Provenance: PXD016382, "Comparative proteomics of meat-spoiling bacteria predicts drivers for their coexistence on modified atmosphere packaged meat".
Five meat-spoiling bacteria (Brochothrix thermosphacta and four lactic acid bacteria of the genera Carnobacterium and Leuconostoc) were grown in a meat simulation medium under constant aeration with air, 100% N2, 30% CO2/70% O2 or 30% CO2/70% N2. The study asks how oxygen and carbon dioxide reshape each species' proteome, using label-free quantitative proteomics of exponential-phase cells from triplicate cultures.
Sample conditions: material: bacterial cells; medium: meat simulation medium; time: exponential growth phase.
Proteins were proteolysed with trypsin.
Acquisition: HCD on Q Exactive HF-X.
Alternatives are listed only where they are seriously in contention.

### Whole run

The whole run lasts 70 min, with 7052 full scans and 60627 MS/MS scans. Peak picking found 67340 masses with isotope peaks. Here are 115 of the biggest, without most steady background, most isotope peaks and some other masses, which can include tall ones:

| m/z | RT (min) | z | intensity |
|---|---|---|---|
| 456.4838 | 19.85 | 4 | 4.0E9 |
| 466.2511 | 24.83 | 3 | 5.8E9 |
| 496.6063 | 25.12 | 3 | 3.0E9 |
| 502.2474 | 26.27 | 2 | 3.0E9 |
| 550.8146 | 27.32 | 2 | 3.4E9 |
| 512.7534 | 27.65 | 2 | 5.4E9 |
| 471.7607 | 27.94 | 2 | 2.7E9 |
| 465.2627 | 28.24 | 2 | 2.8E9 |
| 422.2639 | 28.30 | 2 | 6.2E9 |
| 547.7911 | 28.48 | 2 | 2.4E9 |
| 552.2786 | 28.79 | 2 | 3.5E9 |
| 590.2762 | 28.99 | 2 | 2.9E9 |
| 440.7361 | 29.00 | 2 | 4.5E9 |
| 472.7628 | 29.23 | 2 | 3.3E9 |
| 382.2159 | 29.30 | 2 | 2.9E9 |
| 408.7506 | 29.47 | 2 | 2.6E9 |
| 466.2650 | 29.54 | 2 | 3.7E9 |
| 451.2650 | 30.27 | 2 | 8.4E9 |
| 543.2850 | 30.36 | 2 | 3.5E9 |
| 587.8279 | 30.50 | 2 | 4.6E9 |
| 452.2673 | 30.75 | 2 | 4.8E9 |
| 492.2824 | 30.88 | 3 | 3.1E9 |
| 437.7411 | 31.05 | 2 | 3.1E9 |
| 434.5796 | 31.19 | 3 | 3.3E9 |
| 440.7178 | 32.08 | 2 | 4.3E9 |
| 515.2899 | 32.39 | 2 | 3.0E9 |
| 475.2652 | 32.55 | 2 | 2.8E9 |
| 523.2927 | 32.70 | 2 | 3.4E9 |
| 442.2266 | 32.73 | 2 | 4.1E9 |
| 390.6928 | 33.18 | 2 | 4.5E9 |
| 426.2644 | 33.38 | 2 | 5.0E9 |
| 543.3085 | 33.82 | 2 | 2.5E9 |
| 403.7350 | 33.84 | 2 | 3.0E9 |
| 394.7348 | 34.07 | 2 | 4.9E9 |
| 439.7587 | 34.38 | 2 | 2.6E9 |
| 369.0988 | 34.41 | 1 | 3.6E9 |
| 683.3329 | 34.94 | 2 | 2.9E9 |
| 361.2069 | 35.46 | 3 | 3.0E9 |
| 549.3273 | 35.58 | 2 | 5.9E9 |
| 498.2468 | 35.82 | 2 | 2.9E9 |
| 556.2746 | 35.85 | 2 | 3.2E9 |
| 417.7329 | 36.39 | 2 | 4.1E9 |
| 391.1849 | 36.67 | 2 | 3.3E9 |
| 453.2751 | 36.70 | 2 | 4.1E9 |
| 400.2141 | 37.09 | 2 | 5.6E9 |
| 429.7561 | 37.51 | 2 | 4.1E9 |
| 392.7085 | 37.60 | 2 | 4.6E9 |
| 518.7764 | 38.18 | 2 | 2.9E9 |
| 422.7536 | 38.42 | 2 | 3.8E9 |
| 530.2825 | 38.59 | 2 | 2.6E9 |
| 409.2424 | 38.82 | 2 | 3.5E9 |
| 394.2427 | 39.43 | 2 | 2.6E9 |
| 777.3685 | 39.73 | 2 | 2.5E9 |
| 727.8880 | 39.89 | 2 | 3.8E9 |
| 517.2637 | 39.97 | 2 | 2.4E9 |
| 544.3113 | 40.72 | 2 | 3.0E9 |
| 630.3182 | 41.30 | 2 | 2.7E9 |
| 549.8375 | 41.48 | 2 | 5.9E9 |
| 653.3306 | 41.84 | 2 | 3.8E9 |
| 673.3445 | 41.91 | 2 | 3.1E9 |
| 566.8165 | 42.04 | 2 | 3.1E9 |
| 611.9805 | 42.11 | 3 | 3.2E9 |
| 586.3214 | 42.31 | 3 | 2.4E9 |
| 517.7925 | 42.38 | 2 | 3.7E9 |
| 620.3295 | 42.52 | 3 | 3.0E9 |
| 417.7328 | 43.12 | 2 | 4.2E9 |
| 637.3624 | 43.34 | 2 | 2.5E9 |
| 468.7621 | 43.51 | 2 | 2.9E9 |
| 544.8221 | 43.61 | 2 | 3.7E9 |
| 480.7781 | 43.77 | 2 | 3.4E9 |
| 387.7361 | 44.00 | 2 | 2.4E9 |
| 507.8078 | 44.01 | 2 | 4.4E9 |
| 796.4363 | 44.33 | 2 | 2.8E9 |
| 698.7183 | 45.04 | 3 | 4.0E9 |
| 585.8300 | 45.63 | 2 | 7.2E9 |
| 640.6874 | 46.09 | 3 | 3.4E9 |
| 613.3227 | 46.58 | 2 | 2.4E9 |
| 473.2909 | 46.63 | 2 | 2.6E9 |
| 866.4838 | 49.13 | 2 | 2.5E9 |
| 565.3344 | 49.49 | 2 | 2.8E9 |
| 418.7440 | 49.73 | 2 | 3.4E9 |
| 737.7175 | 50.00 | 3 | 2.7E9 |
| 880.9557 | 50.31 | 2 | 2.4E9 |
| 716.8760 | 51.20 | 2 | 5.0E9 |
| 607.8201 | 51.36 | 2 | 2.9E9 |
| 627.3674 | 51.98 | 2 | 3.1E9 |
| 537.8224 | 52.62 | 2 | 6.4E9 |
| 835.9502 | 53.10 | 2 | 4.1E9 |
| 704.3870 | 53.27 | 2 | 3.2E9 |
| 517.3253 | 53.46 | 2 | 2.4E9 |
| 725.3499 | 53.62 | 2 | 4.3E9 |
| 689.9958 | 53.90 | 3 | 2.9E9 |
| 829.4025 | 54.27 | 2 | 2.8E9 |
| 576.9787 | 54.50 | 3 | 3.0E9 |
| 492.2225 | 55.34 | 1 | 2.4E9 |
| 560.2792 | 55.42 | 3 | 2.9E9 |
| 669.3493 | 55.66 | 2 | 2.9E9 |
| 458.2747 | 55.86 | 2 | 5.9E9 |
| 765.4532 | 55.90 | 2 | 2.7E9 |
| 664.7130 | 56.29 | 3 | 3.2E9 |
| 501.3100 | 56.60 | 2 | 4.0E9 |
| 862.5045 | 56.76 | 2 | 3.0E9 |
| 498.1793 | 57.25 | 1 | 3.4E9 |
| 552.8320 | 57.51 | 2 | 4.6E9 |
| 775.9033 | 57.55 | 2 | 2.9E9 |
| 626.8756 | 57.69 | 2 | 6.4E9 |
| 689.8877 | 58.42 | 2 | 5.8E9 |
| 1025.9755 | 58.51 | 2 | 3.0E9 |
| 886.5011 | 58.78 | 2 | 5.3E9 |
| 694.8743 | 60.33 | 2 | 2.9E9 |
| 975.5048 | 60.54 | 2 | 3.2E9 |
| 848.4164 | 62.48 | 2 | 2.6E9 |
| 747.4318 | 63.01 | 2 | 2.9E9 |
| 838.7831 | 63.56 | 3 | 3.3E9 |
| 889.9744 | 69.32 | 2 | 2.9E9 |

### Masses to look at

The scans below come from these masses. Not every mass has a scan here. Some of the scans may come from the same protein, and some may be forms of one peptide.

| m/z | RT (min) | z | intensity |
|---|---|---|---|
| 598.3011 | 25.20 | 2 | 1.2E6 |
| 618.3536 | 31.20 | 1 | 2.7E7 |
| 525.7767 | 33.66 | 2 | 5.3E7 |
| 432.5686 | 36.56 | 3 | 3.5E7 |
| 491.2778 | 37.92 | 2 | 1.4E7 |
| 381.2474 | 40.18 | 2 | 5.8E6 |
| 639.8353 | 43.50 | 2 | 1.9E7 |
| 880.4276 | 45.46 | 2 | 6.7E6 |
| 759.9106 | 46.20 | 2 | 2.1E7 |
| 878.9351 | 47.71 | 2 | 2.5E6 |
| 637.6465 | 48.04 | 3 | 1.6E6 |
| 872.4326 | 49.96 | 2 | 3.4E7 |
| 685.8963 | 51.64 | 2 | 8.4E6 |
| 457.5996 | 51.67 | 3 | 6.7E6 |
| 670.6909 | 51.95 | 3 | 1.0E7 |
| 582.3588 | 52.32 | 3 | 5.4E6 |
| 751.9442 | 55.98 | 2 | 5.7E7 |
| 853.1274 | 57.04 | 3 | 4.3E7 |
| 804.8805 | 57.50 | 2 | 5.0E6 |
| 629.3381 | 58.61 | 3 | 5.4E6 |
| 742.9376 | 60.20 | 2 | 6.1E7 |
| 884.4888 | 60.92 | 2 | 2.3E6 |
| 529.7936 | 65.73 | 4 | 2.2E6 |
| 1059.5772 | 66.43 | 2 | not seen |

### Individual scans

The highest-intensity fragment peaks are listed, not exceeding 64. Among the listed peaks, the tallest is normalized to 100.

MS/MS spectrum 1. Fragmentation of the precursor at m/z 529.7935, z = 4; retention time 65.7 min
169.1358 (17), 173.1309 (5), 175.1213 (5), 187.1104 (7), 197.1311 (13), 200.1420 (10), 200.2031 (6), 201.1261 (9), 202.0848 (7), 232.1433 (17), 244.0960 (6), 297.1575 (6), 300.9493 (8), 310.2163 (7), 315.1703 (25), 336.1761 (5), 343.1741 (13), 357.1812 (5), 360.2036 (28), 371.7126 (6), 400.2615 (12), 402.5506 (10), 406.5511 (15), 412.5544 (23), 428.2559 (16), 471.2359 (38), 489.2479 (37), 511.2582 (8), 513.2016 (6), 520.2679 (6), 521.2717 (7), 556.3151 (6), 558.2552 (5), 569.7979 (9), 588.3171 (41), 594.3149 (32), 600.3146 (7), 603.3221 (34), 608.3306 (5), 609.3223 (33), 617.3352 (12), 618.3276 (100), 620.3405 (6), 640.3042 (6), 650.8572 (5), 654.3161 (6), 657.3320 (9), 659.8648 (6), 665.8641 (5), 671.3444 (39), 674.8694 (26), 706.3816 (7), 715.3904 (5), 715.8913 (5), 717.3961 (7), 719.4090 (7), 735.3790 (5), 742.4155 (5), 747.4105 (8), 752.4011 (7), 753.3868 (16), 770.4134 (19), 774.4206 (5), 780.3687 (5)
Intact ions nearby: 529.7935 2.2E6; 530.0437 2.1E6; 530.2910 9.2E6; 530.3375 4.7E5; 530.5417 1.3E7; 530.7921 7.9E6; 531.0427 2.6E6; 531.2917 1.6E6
Fragment assignments: nothing assigned
Match: not identified

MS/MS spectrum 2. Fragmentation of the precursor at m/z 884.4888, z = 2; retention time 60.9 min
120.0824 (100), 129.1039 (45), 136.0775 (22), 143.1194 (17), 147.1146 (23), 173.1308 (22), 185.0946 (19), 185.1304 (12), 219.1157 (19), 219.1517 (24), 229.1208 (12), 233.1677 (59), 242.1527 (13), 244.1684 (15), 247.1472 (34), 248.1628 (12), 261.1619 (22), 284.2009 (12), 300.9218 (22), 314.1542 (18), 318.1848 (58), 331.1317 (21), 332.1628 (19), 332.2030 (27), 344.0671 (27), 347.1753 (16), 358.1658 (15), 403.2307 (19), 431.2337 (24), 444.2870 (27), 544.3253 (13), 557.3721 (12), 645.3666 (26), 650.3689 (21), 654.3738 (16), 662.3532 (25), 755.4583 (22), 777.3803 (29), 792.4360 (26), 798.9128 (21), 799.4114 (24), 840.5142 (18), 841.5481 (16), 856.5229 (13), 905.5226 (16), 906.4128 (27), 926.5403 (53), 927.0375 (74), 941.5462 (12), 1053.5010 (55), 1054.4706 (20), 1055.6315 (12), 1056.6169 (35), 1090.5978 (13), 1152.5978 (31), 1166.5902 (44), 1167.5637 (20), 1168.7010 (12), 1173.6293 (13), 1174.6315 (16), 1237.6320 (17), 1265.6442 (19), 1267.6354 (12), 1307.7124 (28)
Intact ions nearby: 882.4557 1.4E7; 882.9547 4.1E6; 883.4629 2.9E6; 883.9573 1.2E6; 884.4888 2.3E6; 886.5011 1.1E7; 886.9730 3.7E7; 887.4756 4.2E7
Fragment assignments:
147.1146	y1+
444.2870	y4+
645.3666	y7+
792.4360	y8+
905.5226	y9+
1090.5978	y11+
1237.6320	y12+
247.1472	b2+
318.1848	b3+
129.1039	y1-H2O+
219.1517	a2+
284.2009	internal-VAL
332.2030	internal-ALF
120.0824	Imm-F
Match: FVALVM(ox)NALFGGSPLSK selected as M+1
Confidence: 99%

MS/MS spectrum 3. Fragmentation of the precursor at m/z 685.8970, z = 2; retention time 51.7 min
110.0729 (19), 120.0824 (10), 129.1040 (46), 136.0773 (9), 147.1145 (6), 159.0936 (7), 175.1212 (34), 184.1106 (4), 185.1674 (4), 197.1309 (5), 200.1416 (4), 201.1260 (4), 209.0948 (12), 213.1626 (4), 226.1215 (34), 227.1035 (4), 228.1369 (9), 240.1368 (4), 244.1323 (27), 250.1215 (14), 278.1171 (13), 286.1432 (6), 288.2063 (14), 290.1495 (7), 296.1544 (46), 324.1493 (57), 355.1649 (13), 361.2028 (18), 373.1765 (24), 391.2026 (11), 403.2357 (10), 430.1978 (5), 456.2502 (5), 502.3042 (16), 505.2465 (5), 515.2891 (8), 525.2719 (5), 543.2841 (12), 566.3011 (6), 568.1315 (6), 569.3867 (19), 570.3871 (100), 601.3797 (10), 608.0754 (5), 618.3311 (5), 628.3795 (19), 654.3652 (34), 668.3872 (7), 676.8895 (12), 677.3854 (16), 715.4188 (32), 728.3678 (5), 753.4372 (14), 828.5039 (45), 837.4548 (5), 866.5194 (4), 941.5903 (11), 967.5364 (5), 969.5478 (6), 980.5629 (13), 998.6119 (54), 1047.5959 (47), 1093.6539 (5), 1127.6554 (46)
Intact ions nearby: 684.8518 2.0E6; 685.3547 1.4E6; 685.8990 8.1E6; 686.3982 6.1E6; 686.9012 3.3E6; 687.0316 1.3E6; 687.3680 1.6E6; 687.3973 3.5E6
Fragment assignments:
175.1212	y1+
290.1495	y2+
403.2357	y3+
502.3042	y4+
601.3797	y5+
715.4188	y6+
828.5039	y7+
941.5903	y8+
998.6119	y9+
1127.6554	y10+
628.3795	y11++
244.1323	b2+
373.1765	b3+
430.1978	b4+
543.2841	b5+
226.1215	b2-H2O+
227.1035	b2-NH3+
355.1649	b3-H2O+
525.2719	b5-H2O+
515.2891	a5+
676.8895	p-H2O++
677.3854	p-NH3++
Match: DKEGLLNVVIDR
Confidence: 99%

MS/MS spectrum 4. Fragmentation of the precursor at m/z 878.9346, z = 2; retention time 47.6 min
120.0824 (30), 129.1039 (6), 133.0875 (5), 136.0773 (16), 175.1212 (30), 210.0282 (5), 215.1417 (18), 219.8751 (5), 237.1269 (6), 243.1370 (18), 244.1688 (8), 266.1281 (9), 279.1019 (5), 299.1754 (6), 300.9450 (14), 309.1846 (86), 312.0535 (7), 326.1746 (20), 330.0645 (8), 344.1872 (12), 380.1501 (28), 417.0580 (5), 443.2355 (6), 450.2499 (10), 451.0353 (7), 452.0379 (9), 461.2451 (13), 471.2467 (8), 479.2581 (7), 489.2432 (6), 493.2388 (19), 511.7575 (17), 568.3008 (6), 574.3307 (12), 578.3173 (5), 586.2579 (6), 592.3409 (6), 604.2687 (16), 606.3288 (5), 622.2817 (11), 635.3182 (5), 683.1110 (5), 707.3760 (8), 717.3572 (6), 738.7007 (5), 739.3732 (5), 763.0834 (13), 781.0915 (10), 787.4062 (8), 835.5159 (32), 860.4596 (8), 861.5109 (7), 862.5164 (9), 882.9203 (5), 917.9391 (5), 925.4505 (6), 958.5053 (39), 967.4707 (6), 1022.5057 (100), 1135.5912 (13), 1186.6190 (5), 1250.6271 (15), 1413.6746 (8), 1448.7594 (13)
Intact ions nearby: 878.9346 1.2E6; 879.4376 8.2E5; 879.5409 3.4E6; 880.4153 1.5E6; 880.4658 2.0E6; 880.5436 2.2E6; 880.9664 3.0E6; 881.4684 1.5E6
Fragment assignments:
175.1212	y1+
493.2388	y5+
606.3288	y6+
707.3760	y7+
925.4505	y9+
1022.5057	y10+
511.7575	y10++
1135.5912	y11+
568.3008	y11++
1250.6271	y12+
1413.6746	y13+
243.1370	b2+
344.1872	b3+
622.2817	b5+
958.5053	y10-CH4SO+
1186.6190	y12-CH4SO+
326.1746	b3-H2O+
489.2432	b4-H2O+
604.2687	b5-H2O+
717.3572	b6-H2O+
215.1417	a2+
279.1019	internal-YD
380.1501	internal-TYD
136.0773	Imm-Y
Match: ELTYDLPAM(ox)TISSSGR
Confidence: 99%

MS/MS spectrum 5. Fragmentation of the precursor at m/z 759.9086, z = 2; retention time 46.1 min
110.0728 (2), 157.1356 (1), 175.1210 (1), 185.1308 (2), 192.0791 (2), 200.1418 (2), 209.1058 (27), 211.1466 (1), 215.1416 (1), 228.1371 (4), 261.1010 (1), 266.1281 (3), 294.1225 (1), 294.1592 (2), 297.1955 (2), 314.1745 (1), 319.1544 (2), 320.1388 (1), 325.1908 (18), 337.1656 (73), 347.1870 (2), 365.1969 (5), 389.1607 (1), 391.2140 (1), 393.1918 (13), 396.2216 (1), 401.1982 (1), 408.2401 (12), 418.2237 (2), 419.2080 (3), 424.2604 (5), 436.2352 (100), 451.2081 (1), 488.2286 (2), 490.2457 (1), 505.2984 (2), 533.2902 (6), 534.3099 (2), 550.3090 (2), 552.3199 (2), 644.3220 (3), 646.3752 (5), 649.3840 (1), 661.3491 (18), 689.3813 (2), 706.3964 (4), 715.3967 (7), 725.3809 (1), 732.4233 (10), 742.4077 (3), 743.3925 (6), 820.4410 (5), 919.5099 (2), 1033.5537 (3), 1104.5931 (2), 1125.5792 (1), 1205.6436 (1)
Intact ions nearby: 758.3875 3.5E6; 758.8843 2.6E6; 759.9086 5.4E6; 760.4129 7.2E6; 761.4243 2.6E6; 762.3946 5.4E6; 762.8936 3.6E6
Fragment assignments:
175.1210	y1+
706.3964	y6+
820.4410	y7+
919.5099	y8+
1033.5537	y9+
1104.5931	y10+
1205.6436	y11+
185.1308	b2+
314.1745	b3+
157.1356	a2+
Match: IAETANVNPSTVFR
Confidence: 90%

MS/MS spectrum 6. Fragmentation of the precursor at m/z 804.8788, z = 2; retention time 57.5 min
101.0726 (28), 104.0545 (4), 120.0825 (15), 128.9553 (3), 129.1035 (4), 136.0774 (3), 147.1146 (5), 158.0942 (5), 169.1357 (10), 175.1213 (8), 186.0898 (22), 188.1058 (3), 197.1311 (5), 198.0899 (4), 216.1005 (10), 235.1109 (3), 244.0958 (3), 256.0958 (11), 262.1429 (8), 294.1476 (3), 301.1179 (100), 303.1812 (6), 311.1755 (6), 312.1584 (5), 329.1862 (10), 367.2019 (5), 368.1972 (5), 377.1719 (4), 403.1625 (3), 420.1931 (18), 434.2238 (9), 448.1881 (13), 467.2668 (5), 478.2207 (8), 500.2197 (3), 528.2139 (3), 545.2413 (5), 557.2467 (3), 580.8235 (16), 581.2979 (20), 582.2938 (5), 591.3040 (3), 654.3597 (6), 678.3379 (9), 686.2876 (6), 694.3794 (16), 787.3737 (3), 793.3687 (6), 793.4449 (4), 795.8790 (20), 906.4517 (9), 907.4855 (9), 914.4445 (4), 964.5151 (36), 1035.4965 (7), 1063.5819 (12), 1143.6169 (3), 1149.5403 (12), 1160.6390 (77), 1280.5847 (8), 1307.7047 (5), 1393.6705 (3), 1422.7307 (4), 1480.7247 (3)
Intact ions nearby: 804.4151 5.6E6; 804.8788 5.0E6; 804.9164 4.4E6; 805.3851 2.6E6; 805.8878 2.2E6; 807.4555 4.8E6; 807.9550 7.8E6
Fragment assignments:
147.1146	y1+
262.1429	y2+
377.1719	y3+
478.2207	y4+
591.3040	y5+
678.3379	y6+
793.3687	y7+
906.4517	y8+
1035.4965	y9+
1149.5403	y10+
1280.5847	y11+
1393.6705	y12+
216.1005	b2+
329.1862	b3+
129.1035	y1-H2O+
198.0899	b2-H2O+
311.1755	b3-H2O+
312.1584	b3-NH3+
557.2467	b5-NH3+
686.2876	b6-NH3+
101.0726	a1+
188.1058	a2+
795.8790	p-H2O++
104.0545	Imm-M
Match: QSLMNELDSLTDDK
Confidence: 90%

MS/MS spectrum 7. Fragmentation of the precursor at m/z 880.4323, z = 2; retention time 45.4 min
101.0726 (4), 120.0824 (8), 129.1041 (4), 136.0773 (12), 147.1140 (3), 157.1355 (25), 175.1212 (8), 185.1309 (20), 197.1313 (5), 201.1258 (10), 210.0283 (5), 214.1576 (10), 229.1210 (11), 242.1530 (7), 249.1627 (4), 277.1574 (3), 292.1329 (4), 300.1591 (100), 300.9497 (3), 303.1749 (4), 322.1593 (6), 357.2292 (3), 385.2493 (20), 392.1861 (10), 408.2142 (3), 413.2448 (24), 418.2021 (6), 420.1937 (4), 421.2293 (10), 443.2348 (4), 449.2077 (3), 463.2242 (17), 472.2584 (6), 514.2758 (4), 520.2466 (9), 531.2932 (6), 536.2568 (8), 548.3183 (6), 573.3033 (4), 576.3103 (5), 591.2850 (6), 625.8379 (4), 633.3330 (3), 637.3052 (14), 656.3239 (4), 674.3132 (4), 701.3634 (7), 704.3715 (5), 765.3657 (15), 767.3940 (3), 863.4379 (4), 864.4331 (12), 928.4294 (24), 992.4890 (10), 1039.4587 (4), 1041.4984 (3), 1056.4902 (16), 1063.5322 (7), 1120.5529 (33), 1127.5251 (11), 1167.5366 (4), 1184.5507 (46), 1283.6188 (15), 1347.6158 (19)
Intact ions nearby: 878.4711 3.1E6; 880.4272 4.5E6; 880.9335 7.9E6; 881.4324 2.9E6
Fragment assignments:
175.1212	y1+
322.1593	y2+
421.2293	y3+
536.2568	y4+
637.3052	y5+
765.3657	y6+
928.4294	y7+
1056.4902	y8+
1127.5251	y9+
1184.5507	y10+
1347.6158	y11+
674.3132	y11++
185.1309	b2+
300.1591	b3+
413.2448	b4+
576.3103	b5+
633.3330	b6+
704.3715	b7+
357.2292	y3-CH4SO+
472.2584	y4-CH4SO+
573.3033	y5-CH4SO+
701.3634	y6-CH4SO+
864.4331	y7-CH4SO+
992.4890	y8-CH4SO+
1039.4587	y8-NH3+
1063.5322	y9-CH4SO+
1120.5529	y10-CH4SO+
1283.6188	y11-CH4SO+
157.1355	a2+
385.2493	a4+
548.3183	a5+
201.1258	internal-ID-CO
229.1210	internal-ID
249.1627	internal-LY-CO
277.1574	internal-LY
292.1329	internal-QY
392.1861	internal-DLY
420.1937	internal-QYQ
449.2077	internal-DLYG
101.0726	Imm-Q
136.0773	Imm-Y
Match: AIDLYGAQYQTDVM(ox)R
Confidence: 99%

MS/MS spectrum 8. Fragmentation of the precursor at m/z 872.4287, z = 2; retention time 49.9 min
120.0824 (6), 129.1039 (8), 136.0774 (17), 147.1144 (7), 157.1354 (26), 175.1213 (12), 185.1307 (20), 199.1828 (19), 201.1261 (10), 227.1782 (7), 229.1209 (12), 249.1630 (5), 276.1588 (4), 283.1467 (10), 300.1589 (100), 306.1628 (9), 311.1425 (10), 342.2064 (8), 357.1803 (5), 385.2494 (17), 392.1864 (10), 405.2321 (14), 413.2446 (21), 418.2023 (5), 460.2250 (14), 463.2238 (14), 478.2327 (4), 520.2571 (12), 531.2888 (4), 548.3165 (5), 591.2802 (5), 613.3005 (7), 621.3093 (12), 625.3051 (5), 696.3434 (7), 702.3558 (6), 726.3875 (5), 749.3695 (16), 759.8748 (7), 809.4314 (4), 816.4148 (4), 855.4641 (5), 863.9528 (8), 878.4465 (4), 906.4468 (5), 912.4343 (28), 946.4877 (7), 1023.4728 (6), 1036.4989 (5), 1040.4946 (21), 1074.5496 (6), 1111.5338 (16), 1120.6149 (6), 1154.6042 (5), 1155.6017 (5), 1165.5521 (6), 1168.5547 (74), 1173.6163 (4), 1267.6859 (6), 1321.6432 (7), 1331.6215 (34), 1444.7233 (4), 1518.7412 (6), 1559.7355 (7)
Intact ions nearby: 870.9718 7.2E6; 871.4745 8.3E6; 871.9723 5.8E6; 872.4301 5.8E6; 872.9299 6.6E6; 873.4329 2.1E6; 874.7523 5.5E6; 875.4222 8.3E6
Relative to scan 7, the neutral mass is about 16.01 Da lighter. The peaks in common include that scan's b2+, b3+, b4+ and y1+. Moved by the same mass: that scan's y3+ to 405.2321, y4+ to 520.2571, y5+ to 621.3093, y6+ to 749.3695, y7+ to 912.4343.
Fragment assignments:
175.1213	y1+
306.1628	y2+
405.2321	y3+
520.2571	y4+
621.3093	y5+
749.3695	y6+
912.4343	y7+
1040.4946	y8+
1111.5338	y9+
1168.5547	y10+
1331.6215	y11+
1559.7355	y13+
185.1307	b2+
300.1589	b3+
413.2446	b4+
1023.4728	y8-NH3+
157.1354	a2+
385.2494	a4+
201.1261	internal-ID-CO
229.1209	internal-ID
342.2064	internal-IDL
392.1864	internal-DLY
136.0774	Imm-Y
Match: AIDLYGAQYQTDVMR
Confidence: 90%

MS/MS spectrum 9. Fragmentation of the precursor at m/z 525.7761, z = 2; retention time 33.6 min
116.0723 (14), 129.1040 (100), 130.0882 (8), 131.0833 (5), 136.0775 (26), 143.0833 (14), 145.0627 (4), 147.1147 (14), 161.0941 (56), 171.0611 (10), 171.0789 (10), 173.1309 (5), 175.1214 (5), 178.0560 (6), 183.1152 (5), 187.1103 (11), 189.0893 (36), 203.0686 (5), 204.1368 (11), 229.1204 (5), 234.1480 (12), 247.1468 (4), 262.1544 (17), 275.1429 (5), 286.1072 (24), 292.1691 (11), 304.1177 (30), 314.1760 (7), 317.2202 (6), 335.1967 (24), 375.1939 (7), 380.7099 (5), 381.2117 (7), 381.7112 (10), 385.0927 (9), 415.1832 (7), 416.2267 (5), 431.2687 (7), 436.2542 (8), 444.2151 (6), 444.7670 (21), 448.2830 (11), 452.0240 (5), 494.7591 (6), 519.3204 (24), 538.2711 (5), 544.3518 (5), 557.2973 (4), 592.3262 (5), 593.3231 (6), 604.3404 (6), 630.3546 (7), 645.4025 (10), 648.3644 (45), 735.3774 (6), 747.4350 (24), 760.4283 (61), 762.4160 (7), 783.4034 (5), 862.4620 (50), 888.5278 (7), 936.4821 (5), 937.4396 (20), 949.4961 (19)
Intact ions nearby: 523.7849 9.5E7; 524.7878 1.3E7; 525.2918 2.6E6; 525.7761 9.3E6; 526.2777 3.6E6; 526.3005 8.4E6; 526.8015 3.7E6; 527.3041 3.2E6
Fragment assignments:
147.1147	y1+
234.1480	y2+
335.1967	y3+
448.2830	y4+
519.3204	y5+
648.3644	y6+
747.4350	y7+
862.4620	y8+
949.4961	y9+
189.0893	b2+
304.1177	b3+
129.1040	y1-H2O+
130.0882	y1-NH3+
630.3546	y6-H2O+
171.0789	b2-H2O+
286.1072	b3-H2O+
161.0941	a2+
203.0686	internal-SD
229.1204	internal-VE
314.1760	internal-EAL
Match: TSDVEALTSK
Confidence: 99%
Another precursor seems to contribute: YKDTLNLGK, charge 2, m/z 526.30; its peaks: y2+ 204.1368, b2+ 292.1691, y3+ 317.2202, y4+ 431.2687, y5+ 544.3518, y6+ 645.4025, b6+ 735.3774, y7+ 760.4283, y8+ 888.5278

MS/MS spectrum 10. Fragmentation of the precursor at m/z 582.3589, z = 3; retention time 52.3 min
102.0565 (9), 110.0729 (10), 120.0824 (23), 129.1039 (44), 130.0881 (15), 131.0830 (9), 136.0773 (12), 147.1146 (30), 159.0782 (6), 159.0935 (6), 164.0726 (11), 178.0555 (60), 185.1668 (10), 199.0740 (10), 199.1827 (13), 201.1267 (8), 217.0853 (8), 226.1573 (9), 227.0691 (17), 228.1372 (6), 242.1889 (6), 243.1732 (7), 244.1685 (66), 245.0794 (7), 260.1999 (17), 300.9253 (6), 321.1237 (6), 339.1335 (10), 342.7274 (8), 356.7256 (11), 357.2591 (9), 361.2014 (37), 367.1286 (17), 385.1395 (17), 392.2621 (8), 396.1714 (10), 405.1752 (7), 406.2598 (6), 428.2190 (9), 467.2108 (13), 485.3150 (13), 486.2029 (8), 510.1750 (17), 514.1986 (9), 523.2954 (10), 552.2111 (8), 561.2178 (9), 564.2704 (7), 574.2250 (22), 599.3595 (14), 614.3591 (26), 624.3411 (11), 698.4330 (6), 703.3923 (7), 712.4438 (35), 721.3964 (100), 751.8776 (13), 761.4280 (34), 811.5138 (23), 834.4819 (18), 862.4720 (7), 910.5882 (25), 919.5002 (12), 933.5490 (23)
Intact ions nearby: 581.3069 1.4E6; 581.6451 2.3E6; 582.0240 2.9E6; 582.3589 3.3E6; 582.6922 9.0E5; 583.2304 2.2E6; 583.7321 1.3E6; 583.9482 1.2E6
Fragment assignments:
147.1146	y1+
523.2954	y4+
624.3411	y5+
721.3964	y6+
361.2014	y6++
834.4819	y7+
933.5490	y8+
242.1889	b2+
485.3150	b5+
599.3595	b6+
712.4438	b7+
356.7256	b7++
811.5138	b8+
406.2598	b8++
910.5882	b9+
129.1039	y1-H2O+
130.0881	y1-NH3+
703.3923	y6-H2O+
428.2190	internal-PTTQ
120.0824	Imm-F
Match: IKSGVNLVVLPTTQFK selected as M+1
Confidence: 99%

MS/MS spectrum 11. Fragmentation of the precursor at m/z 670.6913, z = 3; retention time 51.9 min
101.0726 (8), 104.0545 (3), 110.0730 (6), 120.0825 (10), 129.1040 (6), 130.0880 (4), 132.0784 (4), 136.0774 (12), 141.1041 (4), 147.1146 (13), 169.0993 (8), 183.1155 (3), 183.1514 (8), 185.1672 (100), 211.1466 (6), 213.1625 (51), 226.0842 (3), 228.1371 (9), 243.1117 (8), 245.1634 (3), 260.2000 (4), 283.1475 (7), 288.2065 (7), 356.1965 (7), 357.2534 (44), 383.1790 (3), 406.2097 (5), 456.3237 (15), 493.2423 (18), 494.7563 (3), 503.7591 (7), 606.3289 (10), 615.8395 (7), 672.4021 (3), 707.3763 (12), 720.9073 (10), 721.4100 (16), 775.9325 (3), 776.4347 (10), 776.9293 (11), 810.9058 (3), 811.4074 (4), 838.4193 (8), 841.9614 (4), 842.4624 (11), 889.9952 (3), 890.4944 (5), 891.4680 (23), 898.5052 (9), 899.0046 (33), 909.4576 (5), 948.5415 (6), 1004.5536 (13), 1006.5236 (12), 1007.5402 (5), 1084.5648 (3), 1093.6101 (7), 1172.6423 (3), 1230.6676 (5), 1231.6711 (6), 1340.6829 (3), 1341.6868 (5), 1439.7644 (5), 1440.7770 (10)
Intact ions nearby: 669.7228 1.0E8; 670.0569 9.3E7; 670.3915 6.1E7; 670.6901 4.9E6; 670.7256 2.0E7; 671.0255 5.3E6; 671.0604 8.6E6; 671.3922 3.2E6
Relative to scan 4, this peptide measures about 253.20 Da heavier. Recurring here: that scan's y5+, y6+ and y7+.
Fragment assignments:
406.2097	y4+
493.2423	y5+
606.3289	y6+
707.3763	y7+
838.4193	y8+
909.4576	y9+
503.7591	y10++
776.4347	b6+
891.4680	b7+
1004.5536	b8+
1172.6423	b10+
494.7563	y10-H2O++
104.0545	Imm-M
136.0774	Imm-Y
Match: LRELTYDLPAMTISSSGR
Confidence: 99%

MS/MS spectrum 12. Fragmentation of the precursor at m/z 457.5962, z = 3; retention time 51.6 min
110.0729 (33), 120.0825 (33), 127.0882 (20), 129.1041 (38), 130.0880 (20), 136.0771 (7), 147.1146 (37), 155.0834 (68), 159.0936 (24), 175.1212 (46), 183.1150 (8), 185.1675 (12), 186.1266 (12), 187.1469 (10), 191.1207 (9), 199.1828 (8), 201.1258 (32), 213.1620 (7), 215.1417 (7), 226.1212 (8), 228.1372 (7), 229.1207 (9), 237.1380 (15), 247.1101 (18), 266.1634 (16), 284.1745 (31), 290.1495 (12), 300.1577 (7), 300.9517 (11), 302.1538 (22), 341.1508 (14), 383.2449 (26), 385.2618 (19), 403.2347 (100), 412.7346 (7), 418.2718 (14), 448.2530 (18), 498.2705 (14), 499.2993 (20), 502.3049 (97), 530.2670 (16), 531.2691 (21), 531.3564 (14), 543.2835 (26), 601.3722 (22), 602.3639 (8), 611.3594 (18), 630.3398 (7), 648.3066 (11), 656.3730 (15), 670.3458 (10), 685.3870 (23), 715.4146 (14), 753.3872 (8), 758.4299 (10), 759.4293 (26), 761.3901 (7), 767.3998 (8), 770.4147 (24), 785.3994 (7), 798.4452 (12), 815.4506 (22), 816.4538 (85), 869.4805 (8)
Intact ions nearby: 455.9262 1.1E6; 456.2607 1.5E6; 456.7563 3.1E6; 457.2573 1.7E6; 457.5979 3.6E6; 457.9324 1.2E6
The same neutral mass as scan 3, in a different charge state and at about the same time. Recurring here: that scan's b5+, y1+, y2+, y3+, y4+, y5+ and y6+.
Fragment assignments:
175.1212	y1+
290.1495	y2+
403.2347	y3+
502.3049	y4+
601.3722	y5+
715.4146	y6+
543.2835	b5+
656.3730	b6+
770.4147	b7+
869.4805	b8+
226.1212	b2-H2O+
753.3872	b7-NH3+
300.1577	internal-EGL
Match: DKEGLLNVVIDR
Confidence: 90%

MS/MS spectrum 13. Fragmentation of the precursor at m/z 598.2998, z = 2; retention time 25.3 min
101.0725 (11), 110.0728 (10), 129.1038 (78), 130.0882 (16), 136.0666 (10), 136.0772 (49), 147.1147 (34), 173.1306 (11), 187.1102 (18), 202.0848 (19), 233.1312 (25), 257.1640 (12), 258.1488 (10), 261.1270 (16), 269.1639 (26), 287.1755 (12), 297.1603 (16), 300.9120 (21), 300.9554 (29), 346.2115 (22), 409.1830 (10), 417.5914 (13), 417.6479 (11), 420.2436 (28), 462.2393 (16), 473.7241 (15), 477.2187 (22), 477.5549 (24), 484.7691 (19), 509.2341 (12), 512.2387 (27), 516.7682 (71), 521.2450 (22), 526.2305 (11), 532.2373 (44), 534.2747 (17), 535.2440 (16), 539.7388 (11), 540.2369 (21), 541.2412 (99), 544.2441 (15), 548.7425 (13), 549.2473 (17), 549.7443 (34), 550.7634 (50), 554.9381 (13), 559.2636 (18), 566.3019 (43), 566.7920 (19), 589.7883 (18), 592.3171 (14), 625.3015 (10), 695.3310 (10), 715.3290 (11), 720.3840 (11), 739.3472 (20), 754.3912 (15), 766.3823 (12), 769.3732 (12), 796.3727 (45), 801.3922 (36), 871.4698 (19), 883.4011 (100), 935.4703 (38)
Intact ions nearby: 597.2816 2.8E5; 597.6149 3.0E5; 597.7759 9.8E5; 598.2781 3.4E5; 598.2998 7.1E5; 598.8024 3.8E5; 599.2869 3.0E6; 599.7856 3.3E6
Fragment assignments:
147.1147	y1+
346.2115	y3+
592.3171	y5+
720.3840	y6+
935.4703	y8+
516.7682	y9++
261.1270	b2+
129.1038	y1-H2O+
130.0882	y1-NH3+
257.1640	y2-H2O+
258.1488	y2-NH3+
871.4698	y8-CH4SO+
484.7691	y9-CH4SO++
233.1312	a2+
566.3019	p-CH4SO++
589.7883	p-NH3++
101.0725	Imm-Q
136.0772	Imm-Y
Match: YPSQQM(ox)VAQK
Confidence: 99%
Another precursor seems to contribute: GGSISGGGYGSGGGK, charge 2, m/z 599.29; its peaks: b3+ 202.0848, y6+ 462.2393, y7+ 625.3015, y9+ 739.3472, y10+ 796.3727, y11+ 883.4011

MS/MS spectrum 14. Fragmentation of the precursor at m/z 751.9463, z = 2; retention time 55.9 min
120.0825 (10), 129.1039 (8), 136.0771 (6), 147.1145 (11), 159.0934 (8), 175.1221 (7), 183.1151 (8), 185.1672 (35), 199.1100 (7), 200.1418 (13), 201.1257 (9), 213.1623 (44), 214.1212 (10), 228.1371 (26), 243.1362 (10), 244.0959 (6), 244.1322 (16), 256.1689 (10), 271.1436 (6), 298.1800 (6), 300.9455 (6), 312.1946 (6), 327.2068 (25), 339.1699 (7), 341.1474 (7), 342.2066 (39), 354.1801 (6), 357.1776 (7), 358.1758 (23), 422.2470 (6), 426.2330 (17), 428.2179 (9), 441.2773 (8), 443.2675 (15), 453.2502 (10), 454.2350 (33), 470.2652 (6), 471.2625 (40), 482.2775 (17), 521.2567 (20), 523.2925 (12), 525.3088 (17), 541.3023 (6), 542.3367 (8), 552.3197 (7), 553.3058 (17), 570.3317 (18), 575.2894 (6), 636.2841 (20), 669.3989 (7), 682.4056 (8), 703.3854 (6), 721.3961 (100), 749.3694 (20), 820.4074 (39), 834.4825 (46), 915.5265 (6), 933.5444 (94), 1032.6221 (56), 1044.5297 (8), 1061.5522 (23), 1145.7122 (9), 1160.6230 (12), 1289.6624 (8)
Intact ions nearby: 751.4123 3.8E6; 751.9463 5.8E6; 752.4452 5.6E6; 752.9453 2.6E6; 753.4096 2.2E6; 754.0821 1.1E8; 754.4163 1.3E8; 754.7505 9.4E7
Fragment assignments:
147.1145	y1+
422.2470	y3+
523.2925	y4+
721.3961	y6+
834.4825	y7+
933.5444	y8+
1032.6221	y9+
1145.7122	y10+
244.1322	b3+
358.1758	b4+
471.2625	b5+
570.3317	b6+
669.3989	b7+
129.1039	y1-H2O+
703.3854	y6-H2O+
341.1474	b4-NH3+
453.2502	b5-H2O+
454.2350	b5-NH3+
552.3197	b6-H2O+
553.3058	b6-NH3+
443.2675	a5+
542.3367	a6+
185.1672	internal-LV-CO
199.1100	internal-PT
200.1418	internal-NL-CO
213.1623	internal-LV
214.1212	internal-VN
228.1371	internal-NL
271.1436	internal-GVN
312.1946	internal-LPT
327.2068	internal-VNL
428.2179	internal-PTTQ
575.2894	internal-PTTQF
120.0825	Imm-F
Match: SGVNLVVLPTTQFK
Confidence: 90%

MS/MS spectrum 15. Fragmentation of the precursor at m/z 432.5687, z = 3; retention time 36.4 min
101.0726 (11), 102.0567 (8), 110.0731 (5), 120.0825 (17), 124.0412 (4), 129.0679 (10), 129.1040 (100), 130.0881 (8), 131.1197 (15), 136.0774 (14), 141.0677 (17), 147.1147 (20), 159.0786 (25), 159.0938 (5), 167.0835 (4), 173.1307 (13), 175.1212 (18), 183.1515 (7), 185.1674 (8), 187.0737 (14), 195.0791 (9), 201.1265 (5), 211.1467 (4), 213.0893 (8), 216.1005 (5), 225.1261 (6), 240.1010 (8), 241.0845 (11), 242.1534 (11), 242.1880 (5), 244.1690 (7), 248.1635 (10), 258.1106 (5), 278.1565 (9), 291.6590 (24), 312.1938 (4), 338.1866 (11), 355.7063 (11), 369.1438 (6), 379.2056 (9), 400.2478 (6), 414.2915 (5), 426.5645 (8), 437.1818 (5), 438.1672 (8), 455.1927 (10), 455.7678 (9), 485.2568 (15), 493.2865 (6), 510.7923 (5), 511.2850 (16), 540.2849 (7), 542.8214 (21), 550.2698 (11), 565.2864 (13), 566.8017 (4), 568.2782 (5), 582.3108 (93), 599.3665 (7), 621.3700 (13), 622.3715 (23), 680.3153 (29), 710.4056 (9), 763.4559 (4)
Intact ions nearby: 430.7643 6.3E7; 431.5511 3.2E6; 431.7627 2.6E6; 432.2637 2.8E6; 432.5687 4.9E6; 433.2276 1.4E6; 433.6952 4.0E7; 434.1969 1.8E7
Fragment assignments:
175.1212	y1+
338.1866	y2+
485.2568	y3+
582.3108	y4+
291.6590	y4++
710.4056	y5+
355.7063	y5++
455.7678	y7++
258.1106	b2+
565.2864	y4-NH3+
510.7923	y8-H2O++
511.2850	y8-NH3++
240.1010	b2-H2O+
241.0845	b2-NH3+
369.1438	b3-NH3+
455.1927	b4-H2O+
568.2782	b5-H2O+
101.0726	a1+
426.5645	p-H2O+++
102.0567	Imm-E
120.0825	Imm-F
136.0774	Imm-Y
Match: QEQSLKPFYR
Confidence: 99%

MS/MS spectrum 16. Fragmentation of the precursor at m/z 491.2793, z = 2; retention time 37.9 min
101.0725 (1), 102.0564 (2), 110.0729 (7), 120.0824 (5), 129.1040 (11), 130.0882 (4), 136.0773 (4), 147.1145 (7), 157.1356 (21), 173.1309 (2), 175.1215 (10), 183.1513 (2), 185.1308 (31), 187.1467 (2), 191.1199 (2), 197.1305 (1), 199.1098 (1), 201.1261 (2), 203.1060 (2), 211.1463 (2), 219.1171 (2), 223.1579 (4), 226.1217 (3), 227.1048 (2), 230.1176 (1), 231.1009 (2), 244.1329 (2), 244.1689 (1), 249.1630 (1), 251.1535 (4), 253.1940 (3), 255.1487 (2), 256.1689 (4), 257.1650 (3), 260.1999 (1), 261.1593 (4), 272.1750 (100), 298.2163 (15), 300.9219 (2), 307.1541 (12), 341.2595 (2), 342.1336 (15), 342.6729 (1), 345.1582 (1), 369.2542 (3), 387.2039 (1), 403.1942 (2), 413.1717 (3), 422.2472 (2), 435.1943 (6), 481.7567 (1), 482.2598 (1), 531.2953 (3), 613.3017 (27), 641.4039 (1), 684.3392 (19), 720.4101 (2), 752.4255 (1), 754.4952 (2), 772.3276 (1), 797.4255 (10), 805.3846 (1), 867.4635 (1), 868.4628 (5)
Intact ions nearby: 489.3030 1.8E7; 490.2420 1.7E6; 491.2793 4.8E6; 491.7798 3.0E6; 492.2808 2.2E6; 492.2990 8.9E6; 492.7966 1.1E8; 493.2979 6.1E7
Fragment assignments:
175.1215	y1+
272.1750	y2+
387.2039	y3+
613.3017	y5+
307.1541	y5++
684.3392	y6+
342.6729	y6++
797.4255	y7+
868.4628	y8+
185.1308	b2+
298.2163	b3+
369.2542	b4+
255.1487	y2-NH3+
157.1356	a2+
341.2595	a4+
199.1098	internal-PE-CO
227.1048	internal-PE
256.1689	internal-AIA
342.1336	internal-PED
413.1717	internal-APED
102.0564	Imm-E
Match: LAIAPEDPR
Confidence: 99%

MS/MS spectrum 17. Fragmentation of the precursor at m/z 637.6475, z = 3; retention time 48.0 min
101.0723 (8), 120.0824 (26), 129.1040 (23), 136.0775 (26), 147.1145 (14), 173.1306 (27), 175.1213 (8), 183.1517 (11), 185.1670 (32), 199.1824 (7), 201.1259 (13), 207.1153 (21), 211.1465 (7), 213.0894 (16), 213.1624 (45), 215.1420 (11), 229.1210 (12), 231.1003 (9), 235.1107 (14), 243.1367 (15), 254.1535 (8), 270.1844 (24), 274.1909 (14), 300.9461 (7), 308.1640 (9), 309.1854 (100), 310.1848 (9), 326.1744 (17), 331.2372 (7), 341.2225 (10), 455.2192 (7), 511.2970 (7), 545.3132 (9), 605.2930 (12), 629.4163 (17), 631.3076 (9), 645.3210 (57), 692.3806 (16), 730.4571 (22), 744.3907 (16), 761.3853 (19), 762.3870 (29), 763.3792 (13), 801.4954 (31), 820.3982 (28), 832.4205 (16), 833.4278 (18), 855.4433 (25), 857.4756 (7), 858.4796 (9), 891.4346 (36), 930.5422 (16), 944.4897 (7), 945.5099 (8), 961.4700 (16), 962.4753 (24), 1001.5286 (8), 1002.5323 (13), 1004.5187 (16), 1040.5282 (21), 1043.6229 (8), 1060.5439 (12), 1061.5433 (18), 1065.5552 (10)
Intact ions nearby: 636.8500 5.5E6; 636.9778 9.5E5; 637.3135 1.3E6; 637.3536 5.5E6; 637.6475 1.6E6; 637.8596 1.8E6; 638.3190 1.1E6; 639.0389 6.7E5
Fragment assignments: nothing assigned
Match: no reliable match

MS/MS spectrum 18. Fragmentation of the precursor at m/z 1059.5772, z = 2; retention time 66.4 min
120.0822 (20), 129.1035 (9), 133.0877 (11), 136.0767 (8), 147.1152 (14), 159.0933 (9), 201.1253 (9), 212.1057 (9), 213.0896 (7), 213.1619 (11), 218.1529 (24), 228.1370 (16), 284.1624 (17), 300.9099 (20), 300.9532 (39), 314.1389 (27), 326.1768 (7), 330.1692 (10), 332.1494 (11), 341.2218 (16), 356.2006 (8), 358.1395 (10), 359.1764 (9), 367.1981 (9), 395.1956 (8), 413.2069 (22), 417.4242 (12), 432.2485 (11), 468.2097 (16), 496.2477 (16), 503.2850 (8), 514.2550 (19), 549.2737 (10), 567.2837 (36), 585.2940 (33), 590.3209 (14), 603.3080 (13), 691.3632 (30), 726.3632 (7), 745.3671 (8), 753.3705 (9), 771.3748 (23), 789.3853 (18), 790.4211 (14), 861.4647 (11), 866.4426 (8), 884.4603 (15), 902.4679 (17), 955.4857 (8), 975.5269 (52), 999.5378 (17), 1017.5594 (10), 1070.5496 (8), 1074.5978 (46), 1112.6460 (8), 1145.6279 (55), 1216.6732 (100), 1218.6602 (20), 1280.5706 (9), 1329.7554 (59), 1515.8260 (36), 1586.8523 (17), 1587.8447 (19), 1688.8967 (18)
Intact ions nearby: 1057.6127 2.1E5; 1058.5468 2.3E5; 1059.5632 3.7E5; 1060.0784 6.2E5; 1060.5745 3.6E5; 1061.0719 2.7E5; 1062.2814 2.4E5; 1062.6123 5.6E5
Fragment assignments:
147.1152	y1+
218.1529	y2+
432.2485	y4+
503.2850	y5+
590.3209	y6+
691.3632	y7+
790.4211	y8+
861.4647	y9+
975.5269	y10+
1074.5978	y11+
1145.6279	y12+
1216.6732	y13+
1329.7554	y14+
1515.8260	y15+
1586.8523	y16+
332.1494	b3+
603.3080	b6+
789.3853	b7+
902.4679	b8+
129.1035	y1-H2O+
201.1253	y2-NH3+
213.0896	b2-H2O+
314.1389	b3-H2O+
413.2069	b4-H2O+
514.2550	b5-H2O+
585.2940	b6-H2O+
771.3748	b7-H2O+
884.4603	b8-H2O+
955.4857	b9-H2O+
359.1764	internal-TAW
159.0933	Imm-W
1587.8447	y16+ M+1
Match: ETTVTAWIAAVNAVTSADVAK
Confidence: 90%

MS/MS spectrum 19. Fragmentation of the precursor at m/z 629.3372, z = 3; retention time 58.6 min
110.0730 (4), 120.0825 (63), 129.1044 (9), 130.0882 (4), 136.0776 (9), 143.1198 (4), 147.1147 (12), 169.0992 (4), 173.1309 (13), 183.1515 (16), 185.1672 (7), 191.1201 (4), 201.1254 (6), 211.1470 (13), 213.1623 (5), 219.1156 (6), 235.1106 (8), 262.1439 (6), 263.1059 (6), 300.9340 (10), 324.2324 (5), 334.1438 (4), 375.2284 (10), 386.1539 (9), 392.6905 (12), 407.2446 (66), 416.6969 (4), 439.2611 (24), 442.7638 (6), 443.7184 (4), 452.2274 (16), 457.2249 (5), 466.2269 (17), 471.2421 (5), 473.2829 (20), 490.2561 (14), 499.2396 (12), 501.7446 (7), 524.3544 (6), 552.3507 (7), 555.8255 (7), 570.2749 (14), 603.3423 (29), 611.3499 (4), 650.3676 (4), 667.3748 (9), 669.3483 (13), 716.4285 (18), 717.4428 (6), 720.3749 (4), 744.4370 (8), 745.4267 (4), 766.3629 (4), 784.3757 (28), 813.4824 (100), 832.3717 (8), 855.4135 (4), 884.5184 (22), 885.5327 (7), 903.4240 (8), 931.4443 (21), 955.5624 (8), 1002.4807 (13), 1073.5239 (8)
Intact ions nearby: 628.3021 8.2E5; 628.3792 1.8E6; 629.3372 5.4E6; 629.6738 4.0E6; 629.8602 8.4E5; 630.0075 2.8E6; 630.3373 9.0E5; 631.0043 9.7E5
Fragment assignments:
147.1147	y1+
262.1439	y2+
375.2284	y3+
490.2561	y4+
603.3423	y5+
716.4285	y6+
813.4824	y7+
407.2446	y7++
884.5184	y8+
442.7638	y8++
955.5624	y9+
386.1539	b3+
499.2396	b4+
570.2749	b5+
669.3483	b6+
784.3757	b7+
392.6905	b7++
931.4443	b8+
466.2269	b8++
1002.4807	b9+
501.7446	b9++
1073.5239	b10+
129.1044	y1-H2O+
130.0882	y1-NH3+
720.3749	b7-CH4SO+
766.3629	b7-H2O+
457.2249	b8-H2O++
471.2421	a4+
169.0992	internal-AP
183.1515	internal-PL-CO
191.1201	internal-FA-CO
211.1470	internal-PL
219.1156	internal-FA
235.1106	internal-DF-CO
263.1059	internal-DF
324.2324	internal-PLL
334.1438	internal-DFA
439.2611	internal-PLLD
667.3748	internal-PLLDID
110.0730	Imm-H
120.0825	Imm-F
Match: TM(ox)HIAVDFAAPLLDIDK
Confidence: 99%

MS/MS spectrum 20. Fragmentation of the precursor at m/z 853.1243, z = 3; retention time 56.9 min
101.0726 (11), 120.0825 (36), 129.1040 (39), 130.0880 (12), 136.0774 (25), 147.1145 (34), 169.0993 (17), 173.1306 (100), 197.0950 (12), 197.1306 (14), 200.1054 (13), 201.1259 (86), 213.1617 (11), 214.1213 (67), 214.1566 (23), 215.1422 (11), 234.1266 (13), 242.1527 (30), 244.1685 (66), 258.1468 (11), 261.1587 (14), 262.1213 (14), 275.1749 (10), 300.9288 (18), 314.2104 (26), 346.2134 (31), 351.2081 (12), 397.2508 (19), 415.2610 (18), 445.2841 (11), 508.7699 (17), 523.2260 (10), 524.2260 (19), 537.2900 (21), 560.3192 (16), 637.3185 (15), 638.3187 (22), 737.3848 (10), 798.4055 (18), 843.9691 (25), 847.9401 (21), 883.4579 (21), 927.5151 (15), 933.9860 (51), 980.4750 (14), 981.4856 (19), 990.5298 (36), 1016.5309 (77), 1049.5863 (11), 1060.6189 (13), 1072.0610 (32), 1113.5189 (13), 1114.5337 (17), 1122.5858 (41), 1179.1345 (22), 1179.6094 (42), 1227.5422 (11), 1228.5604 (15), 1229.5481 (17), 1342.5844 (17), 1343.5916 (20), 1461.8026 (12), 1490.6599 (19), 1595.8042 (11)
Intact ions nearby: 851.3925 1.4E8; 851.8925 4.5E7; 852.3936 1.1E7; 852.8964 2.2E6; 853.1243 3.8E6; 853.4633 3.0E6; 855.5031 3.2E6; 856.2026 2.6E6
Fragment assignments:
147.1145	y1+
275.1749	y2+
346.2134	y3+
445.2841	y4+
1016.5309	y9+
508.7699	y9++
1595.8042	y14+
798.4055	y14++
847.9401	y15++
883.4579	y16++
933.9860	y17++
990.5298	y18++
1072.0610	y19++
1122.5858	y20++
1179.1345	y21++
201.1259	b2+
314.2104	b3+
415.2610	b4+
129.1040	y1-H2O+
130.0880	y1-NH3+
258.1468	y2-NH3+
397.2508	b4-H2O+
560.3192	b5-H2O+
173.1306	a2+
197.1306	internal-LT-H2O
200.1054	internal-AQ
215.1422	internal-LT
101.0726	Imm-Q
136.0774	Imm-Y
Match: SLLTYLTAVSSNKYPSQQMVAQK
Confidence: 99%

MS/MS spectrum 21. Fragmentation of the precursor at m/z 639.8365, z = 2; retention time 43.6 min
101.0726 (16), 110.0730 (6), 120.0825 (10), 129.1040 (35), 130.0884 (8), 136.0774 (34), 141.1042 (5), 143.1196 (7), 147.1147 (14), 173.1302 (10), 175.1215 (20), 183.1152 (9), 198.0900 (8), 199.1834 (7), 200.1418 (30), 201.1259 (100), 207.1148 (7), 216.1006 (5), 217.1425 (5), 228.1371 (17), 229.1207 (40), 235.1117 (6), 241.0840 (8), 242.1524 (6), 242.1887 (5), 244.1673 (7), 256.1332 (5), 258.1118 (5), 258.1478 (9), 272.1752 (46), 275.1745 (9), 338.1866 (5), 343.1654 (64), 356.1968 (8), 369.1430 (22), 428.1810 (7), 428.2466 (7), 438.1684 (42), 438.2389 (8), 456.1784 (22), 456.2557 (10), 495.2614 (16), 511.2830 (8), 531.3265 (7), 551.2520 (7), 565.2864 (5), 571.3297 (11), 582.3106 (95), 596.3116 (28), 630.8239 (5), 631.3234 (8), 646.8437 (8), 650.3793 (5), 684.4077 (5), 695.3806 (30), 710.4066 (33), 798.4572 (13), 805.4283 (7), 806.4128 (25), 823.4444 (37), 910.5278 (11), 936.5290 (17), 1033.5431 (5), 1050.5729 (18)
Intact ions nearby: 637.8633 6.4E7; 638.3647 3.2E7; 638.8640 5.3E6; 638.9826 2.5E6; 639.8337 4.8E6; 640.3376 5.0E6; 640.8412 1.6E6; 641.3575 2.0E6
Against scan 15, this peptide measures about 17.03 Da lighter. Recurring here: that scan's y1+, y2+, y4+ and y5+. Shifted by that mass: that scan's b2+ to 241.0840.
Fragment assignments:
175.1215	y1+
338.1866	y2+
582.3106	y4+
710.4066	y5+
910.5278	y7+
241.0840	b2+
369.1430	b3+
456.1784	b4+
565.2864	y4-NH3+
511.2830	y8-NH3++
438.1684	b4-H2O+
551.2520	b5-H2O+
428.1810	a4+
630.8239	p-H2O++
631.3234	p-NH3++
101.0726	Imm-Q
120.0825	Imm-F
136.0774	Imm-Y
Match: (pyro)-QEQSLKPFYR
Confidence: 99%
Another precursor seems to contribute: DINIQVTGYQK, charge 2, m/z 639.85; its peaks: y1+ 147.1147, b2+ 229.1207, y2+ 275.1745, b3+ 343.1654, y3+ 438.2389, y4+ 495.2614, y5+ 596.3116, y6+ 695.3806, y7+ 823.4444, y8+ 936.5290, y9+ 1050.5729

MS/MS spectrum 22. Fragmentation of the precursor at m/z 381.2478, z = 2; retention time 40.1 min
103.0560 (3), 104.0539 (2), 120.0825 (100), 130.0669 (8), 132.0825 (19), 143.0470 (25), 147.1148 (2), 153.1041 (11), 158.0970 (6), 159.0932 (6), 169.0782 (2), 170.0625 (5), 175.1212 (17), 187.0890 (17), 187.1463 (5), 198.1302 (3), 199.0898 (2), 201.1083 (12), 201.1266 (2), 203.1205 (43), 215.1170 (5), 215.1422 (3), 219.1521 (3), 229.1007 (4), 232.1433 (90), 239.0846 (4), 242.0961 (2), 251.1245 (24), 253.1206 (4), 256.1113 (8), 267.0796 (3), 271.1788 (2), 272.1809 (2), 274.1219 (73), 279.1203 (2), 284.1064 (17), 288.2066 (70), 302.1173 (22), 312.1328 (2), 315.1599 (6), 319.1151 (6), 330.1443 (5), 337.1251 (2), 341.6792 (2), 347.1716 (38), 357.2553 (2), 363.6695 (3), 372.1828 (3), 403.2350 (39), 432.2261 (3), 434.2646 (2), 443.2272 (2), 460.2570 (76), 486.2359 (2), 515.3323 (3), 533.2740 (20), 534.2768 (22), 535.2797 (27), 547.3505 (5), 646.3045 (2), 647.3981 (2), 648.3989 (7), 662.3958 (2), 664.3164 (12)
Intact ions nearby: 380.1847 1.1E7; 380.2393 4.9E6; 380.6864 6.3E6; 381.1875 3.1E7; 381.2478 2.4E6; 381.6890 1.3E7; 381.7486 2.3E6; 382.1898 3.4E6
Fragment assignments:
147.1148	y1+
434.2646	y4+
547.3505	y5+
648.3989	y6+
215.1422	b2+
187.1463	a2+
Match: ITLSSIK
Confidence: 90%

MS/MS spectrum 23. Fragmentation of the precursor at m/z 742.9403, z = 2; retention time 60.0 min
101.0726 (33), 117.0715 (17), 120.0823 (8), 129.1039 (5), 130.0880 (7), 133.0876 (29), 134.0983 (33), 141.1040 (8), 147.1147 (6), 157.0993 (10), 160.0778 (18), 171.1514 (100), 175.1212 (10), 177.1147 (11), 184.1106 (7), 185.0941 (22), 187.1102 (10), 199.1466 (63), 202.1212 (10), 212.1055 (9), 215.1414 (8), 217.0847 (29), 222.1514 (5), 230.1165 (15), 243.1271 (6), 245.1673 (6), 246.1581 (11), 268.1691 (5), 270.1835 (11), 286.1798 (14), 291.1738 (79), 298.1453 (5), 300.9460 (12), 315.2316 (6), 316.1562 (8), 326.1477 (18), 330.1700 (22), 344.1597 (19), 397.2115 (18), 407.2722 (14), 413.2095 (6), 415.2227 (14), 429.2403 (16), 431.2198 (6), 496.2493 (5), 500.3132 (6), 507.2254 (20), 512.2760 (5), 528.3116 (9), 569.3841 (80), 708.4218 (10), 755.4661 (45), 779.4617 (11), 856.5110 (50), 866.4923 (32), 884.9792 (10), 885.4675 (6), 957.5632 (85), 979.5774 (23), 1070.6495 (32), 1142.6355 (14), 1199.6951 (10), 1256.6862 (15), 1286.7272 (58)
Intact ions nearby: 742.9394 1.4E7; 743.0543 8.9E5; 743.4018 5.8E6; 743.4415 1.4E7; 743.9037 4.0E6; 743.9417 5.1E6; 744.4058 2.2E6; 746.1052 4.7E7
Fragment assignments:
175.1212	y1+
246.1581	y2+
569.3841	y5+
755.4661	y6+
856.5110	y7+
957.5632	y8+
1070.6495	y9+
1199.6951	y10+
1286.7272	y11+
199.1466	b2+
286.1798	b3+
415.2227	b4+
528.3116	b5+
268.1691	b3-H2O+
397.2115	b4-H2O+
171.1514	a2+
500.3132	a5+
187.1102	internal-VS
215.1414	internal-LT
217.0847	internal-SE
298.1453	internal-VSE-H2O
316.1562	internal-VSE
330.1700	internal-SEL
429.2403	internal-VSEL
431.2198	internal-SELT
Match: VVSELTTWPLLAR
Confidence: 99%

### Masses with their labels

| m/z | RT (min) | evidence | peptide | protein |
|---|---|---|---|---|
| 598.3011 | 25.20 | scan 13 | YPSQQM(ox)VAQK | Insulinase family protein (A0AB35FYN2) |
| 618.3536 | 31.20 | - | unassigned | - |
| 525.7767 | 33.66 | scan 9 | TSDVEALTSK | Insulinase family protein (A0AB35FYN2) |
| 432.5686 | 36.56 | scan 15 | QEQSLKPFYR | Insulinase family protein (A0AB35FYN2) |
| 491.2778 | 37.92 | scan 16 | LAIAPEDPR | Insulinase family protein (A0AB35FYN2) |
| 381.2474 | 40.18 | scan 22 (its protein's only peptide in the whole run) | ITLSSIK | LacI family DNA-binding transcriptional regulator (A0AB35FWT2) (rests on one peptide) |
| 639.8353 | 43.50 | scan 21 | (pyro)-QEQSLKPFYR | Insulinase family protein (A0AB35FYN2) |
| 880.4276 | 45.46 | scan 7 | AIDLYGAQYQTDVM(ox)R | Insulinase family protein (A0AB35FYN2) |
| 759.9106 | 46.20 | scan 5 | IAETANVNPSTVFR | Regulatory protein, TetR (A0A9Q3SW05) |
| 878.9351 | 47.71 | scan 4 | ELTYDLPAM(ox)TISSSGR | Insulinase family protein (A0AB35FYN2) |
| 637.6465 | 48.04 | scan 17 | unassigned | - |
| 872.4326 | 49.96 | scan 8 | AIDLYGAQYQTDVMR | Insulinase family protein (A0AB35FYN2) |
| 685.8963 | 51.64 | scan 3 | DKEGLLNVVIDR | Regulatory protein, TetR (A0A9Q3SW05) |
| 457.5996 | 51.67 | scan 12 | DKEGLLNVVIDR | Regulatory protein, TetR (A0A9Q3SW05) |
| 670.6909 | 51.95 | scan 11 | LRELTYDLPAMTISSSGR | Insulinase family protein (A0AB35FYN2) |
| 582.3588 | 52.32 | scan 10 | IKSGVNLVVLPTTQFK selected as M+1 | Insulinase family protein (A0AB35FYN2) |
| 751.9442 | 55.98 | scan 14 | SGVNLVVLPTTQFK | Insulinase family protein (A0AB35FYN2) |
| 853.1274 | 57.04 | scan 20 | SLLTYLTAVSSNKYPSQQMVAQK | Insulinase family protein (A0AB35FYN2) |
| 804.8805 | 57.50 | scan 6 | QSLMNELDSLTDDK | Insulinase family protein (A0AB35FYN2) |
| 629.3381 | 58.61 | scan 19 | TM(ox)HIAVDFAAPLLDIDK | Insulinase family protein (A0AB35FYN2) |
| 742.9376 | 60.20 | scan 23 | VVSELTTWPLLAR | Insulinase family protein (A0AB35FYN2) |
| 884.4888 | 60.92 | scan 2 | FVALVM(ox)NALFGGSPLSK selected as M+1 | Insulinase family protein (A0AB35FYN2) |
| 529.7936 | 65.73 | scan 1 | unassigned | - |
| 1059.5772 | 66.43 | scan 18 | ETTVTAWIAAVNAVTSADVAK | Insulinase family protein (A0AB35FYN2) |

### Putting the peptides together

- Scans 2, 4, 6, 7, 8, 9, 10, 11, 13, 14, 15, 16, 18, 19, 20, 21 and 23: 15 peptides of Insulinase family protein (KII88_03205, A0AB35FYN2). These scans cover residues 6-38, 43-80, 137-150, 158-185, 213-235, 263-271, 273-289 and 384-404 of its 423 residues.
- Scans 3, 5 and 12: 2 peptides of Regulatory protein, TetR (C122C_1596, A0A9Q3SW05). These scans cover residues 34-47 and 51-62 of its 195 residues.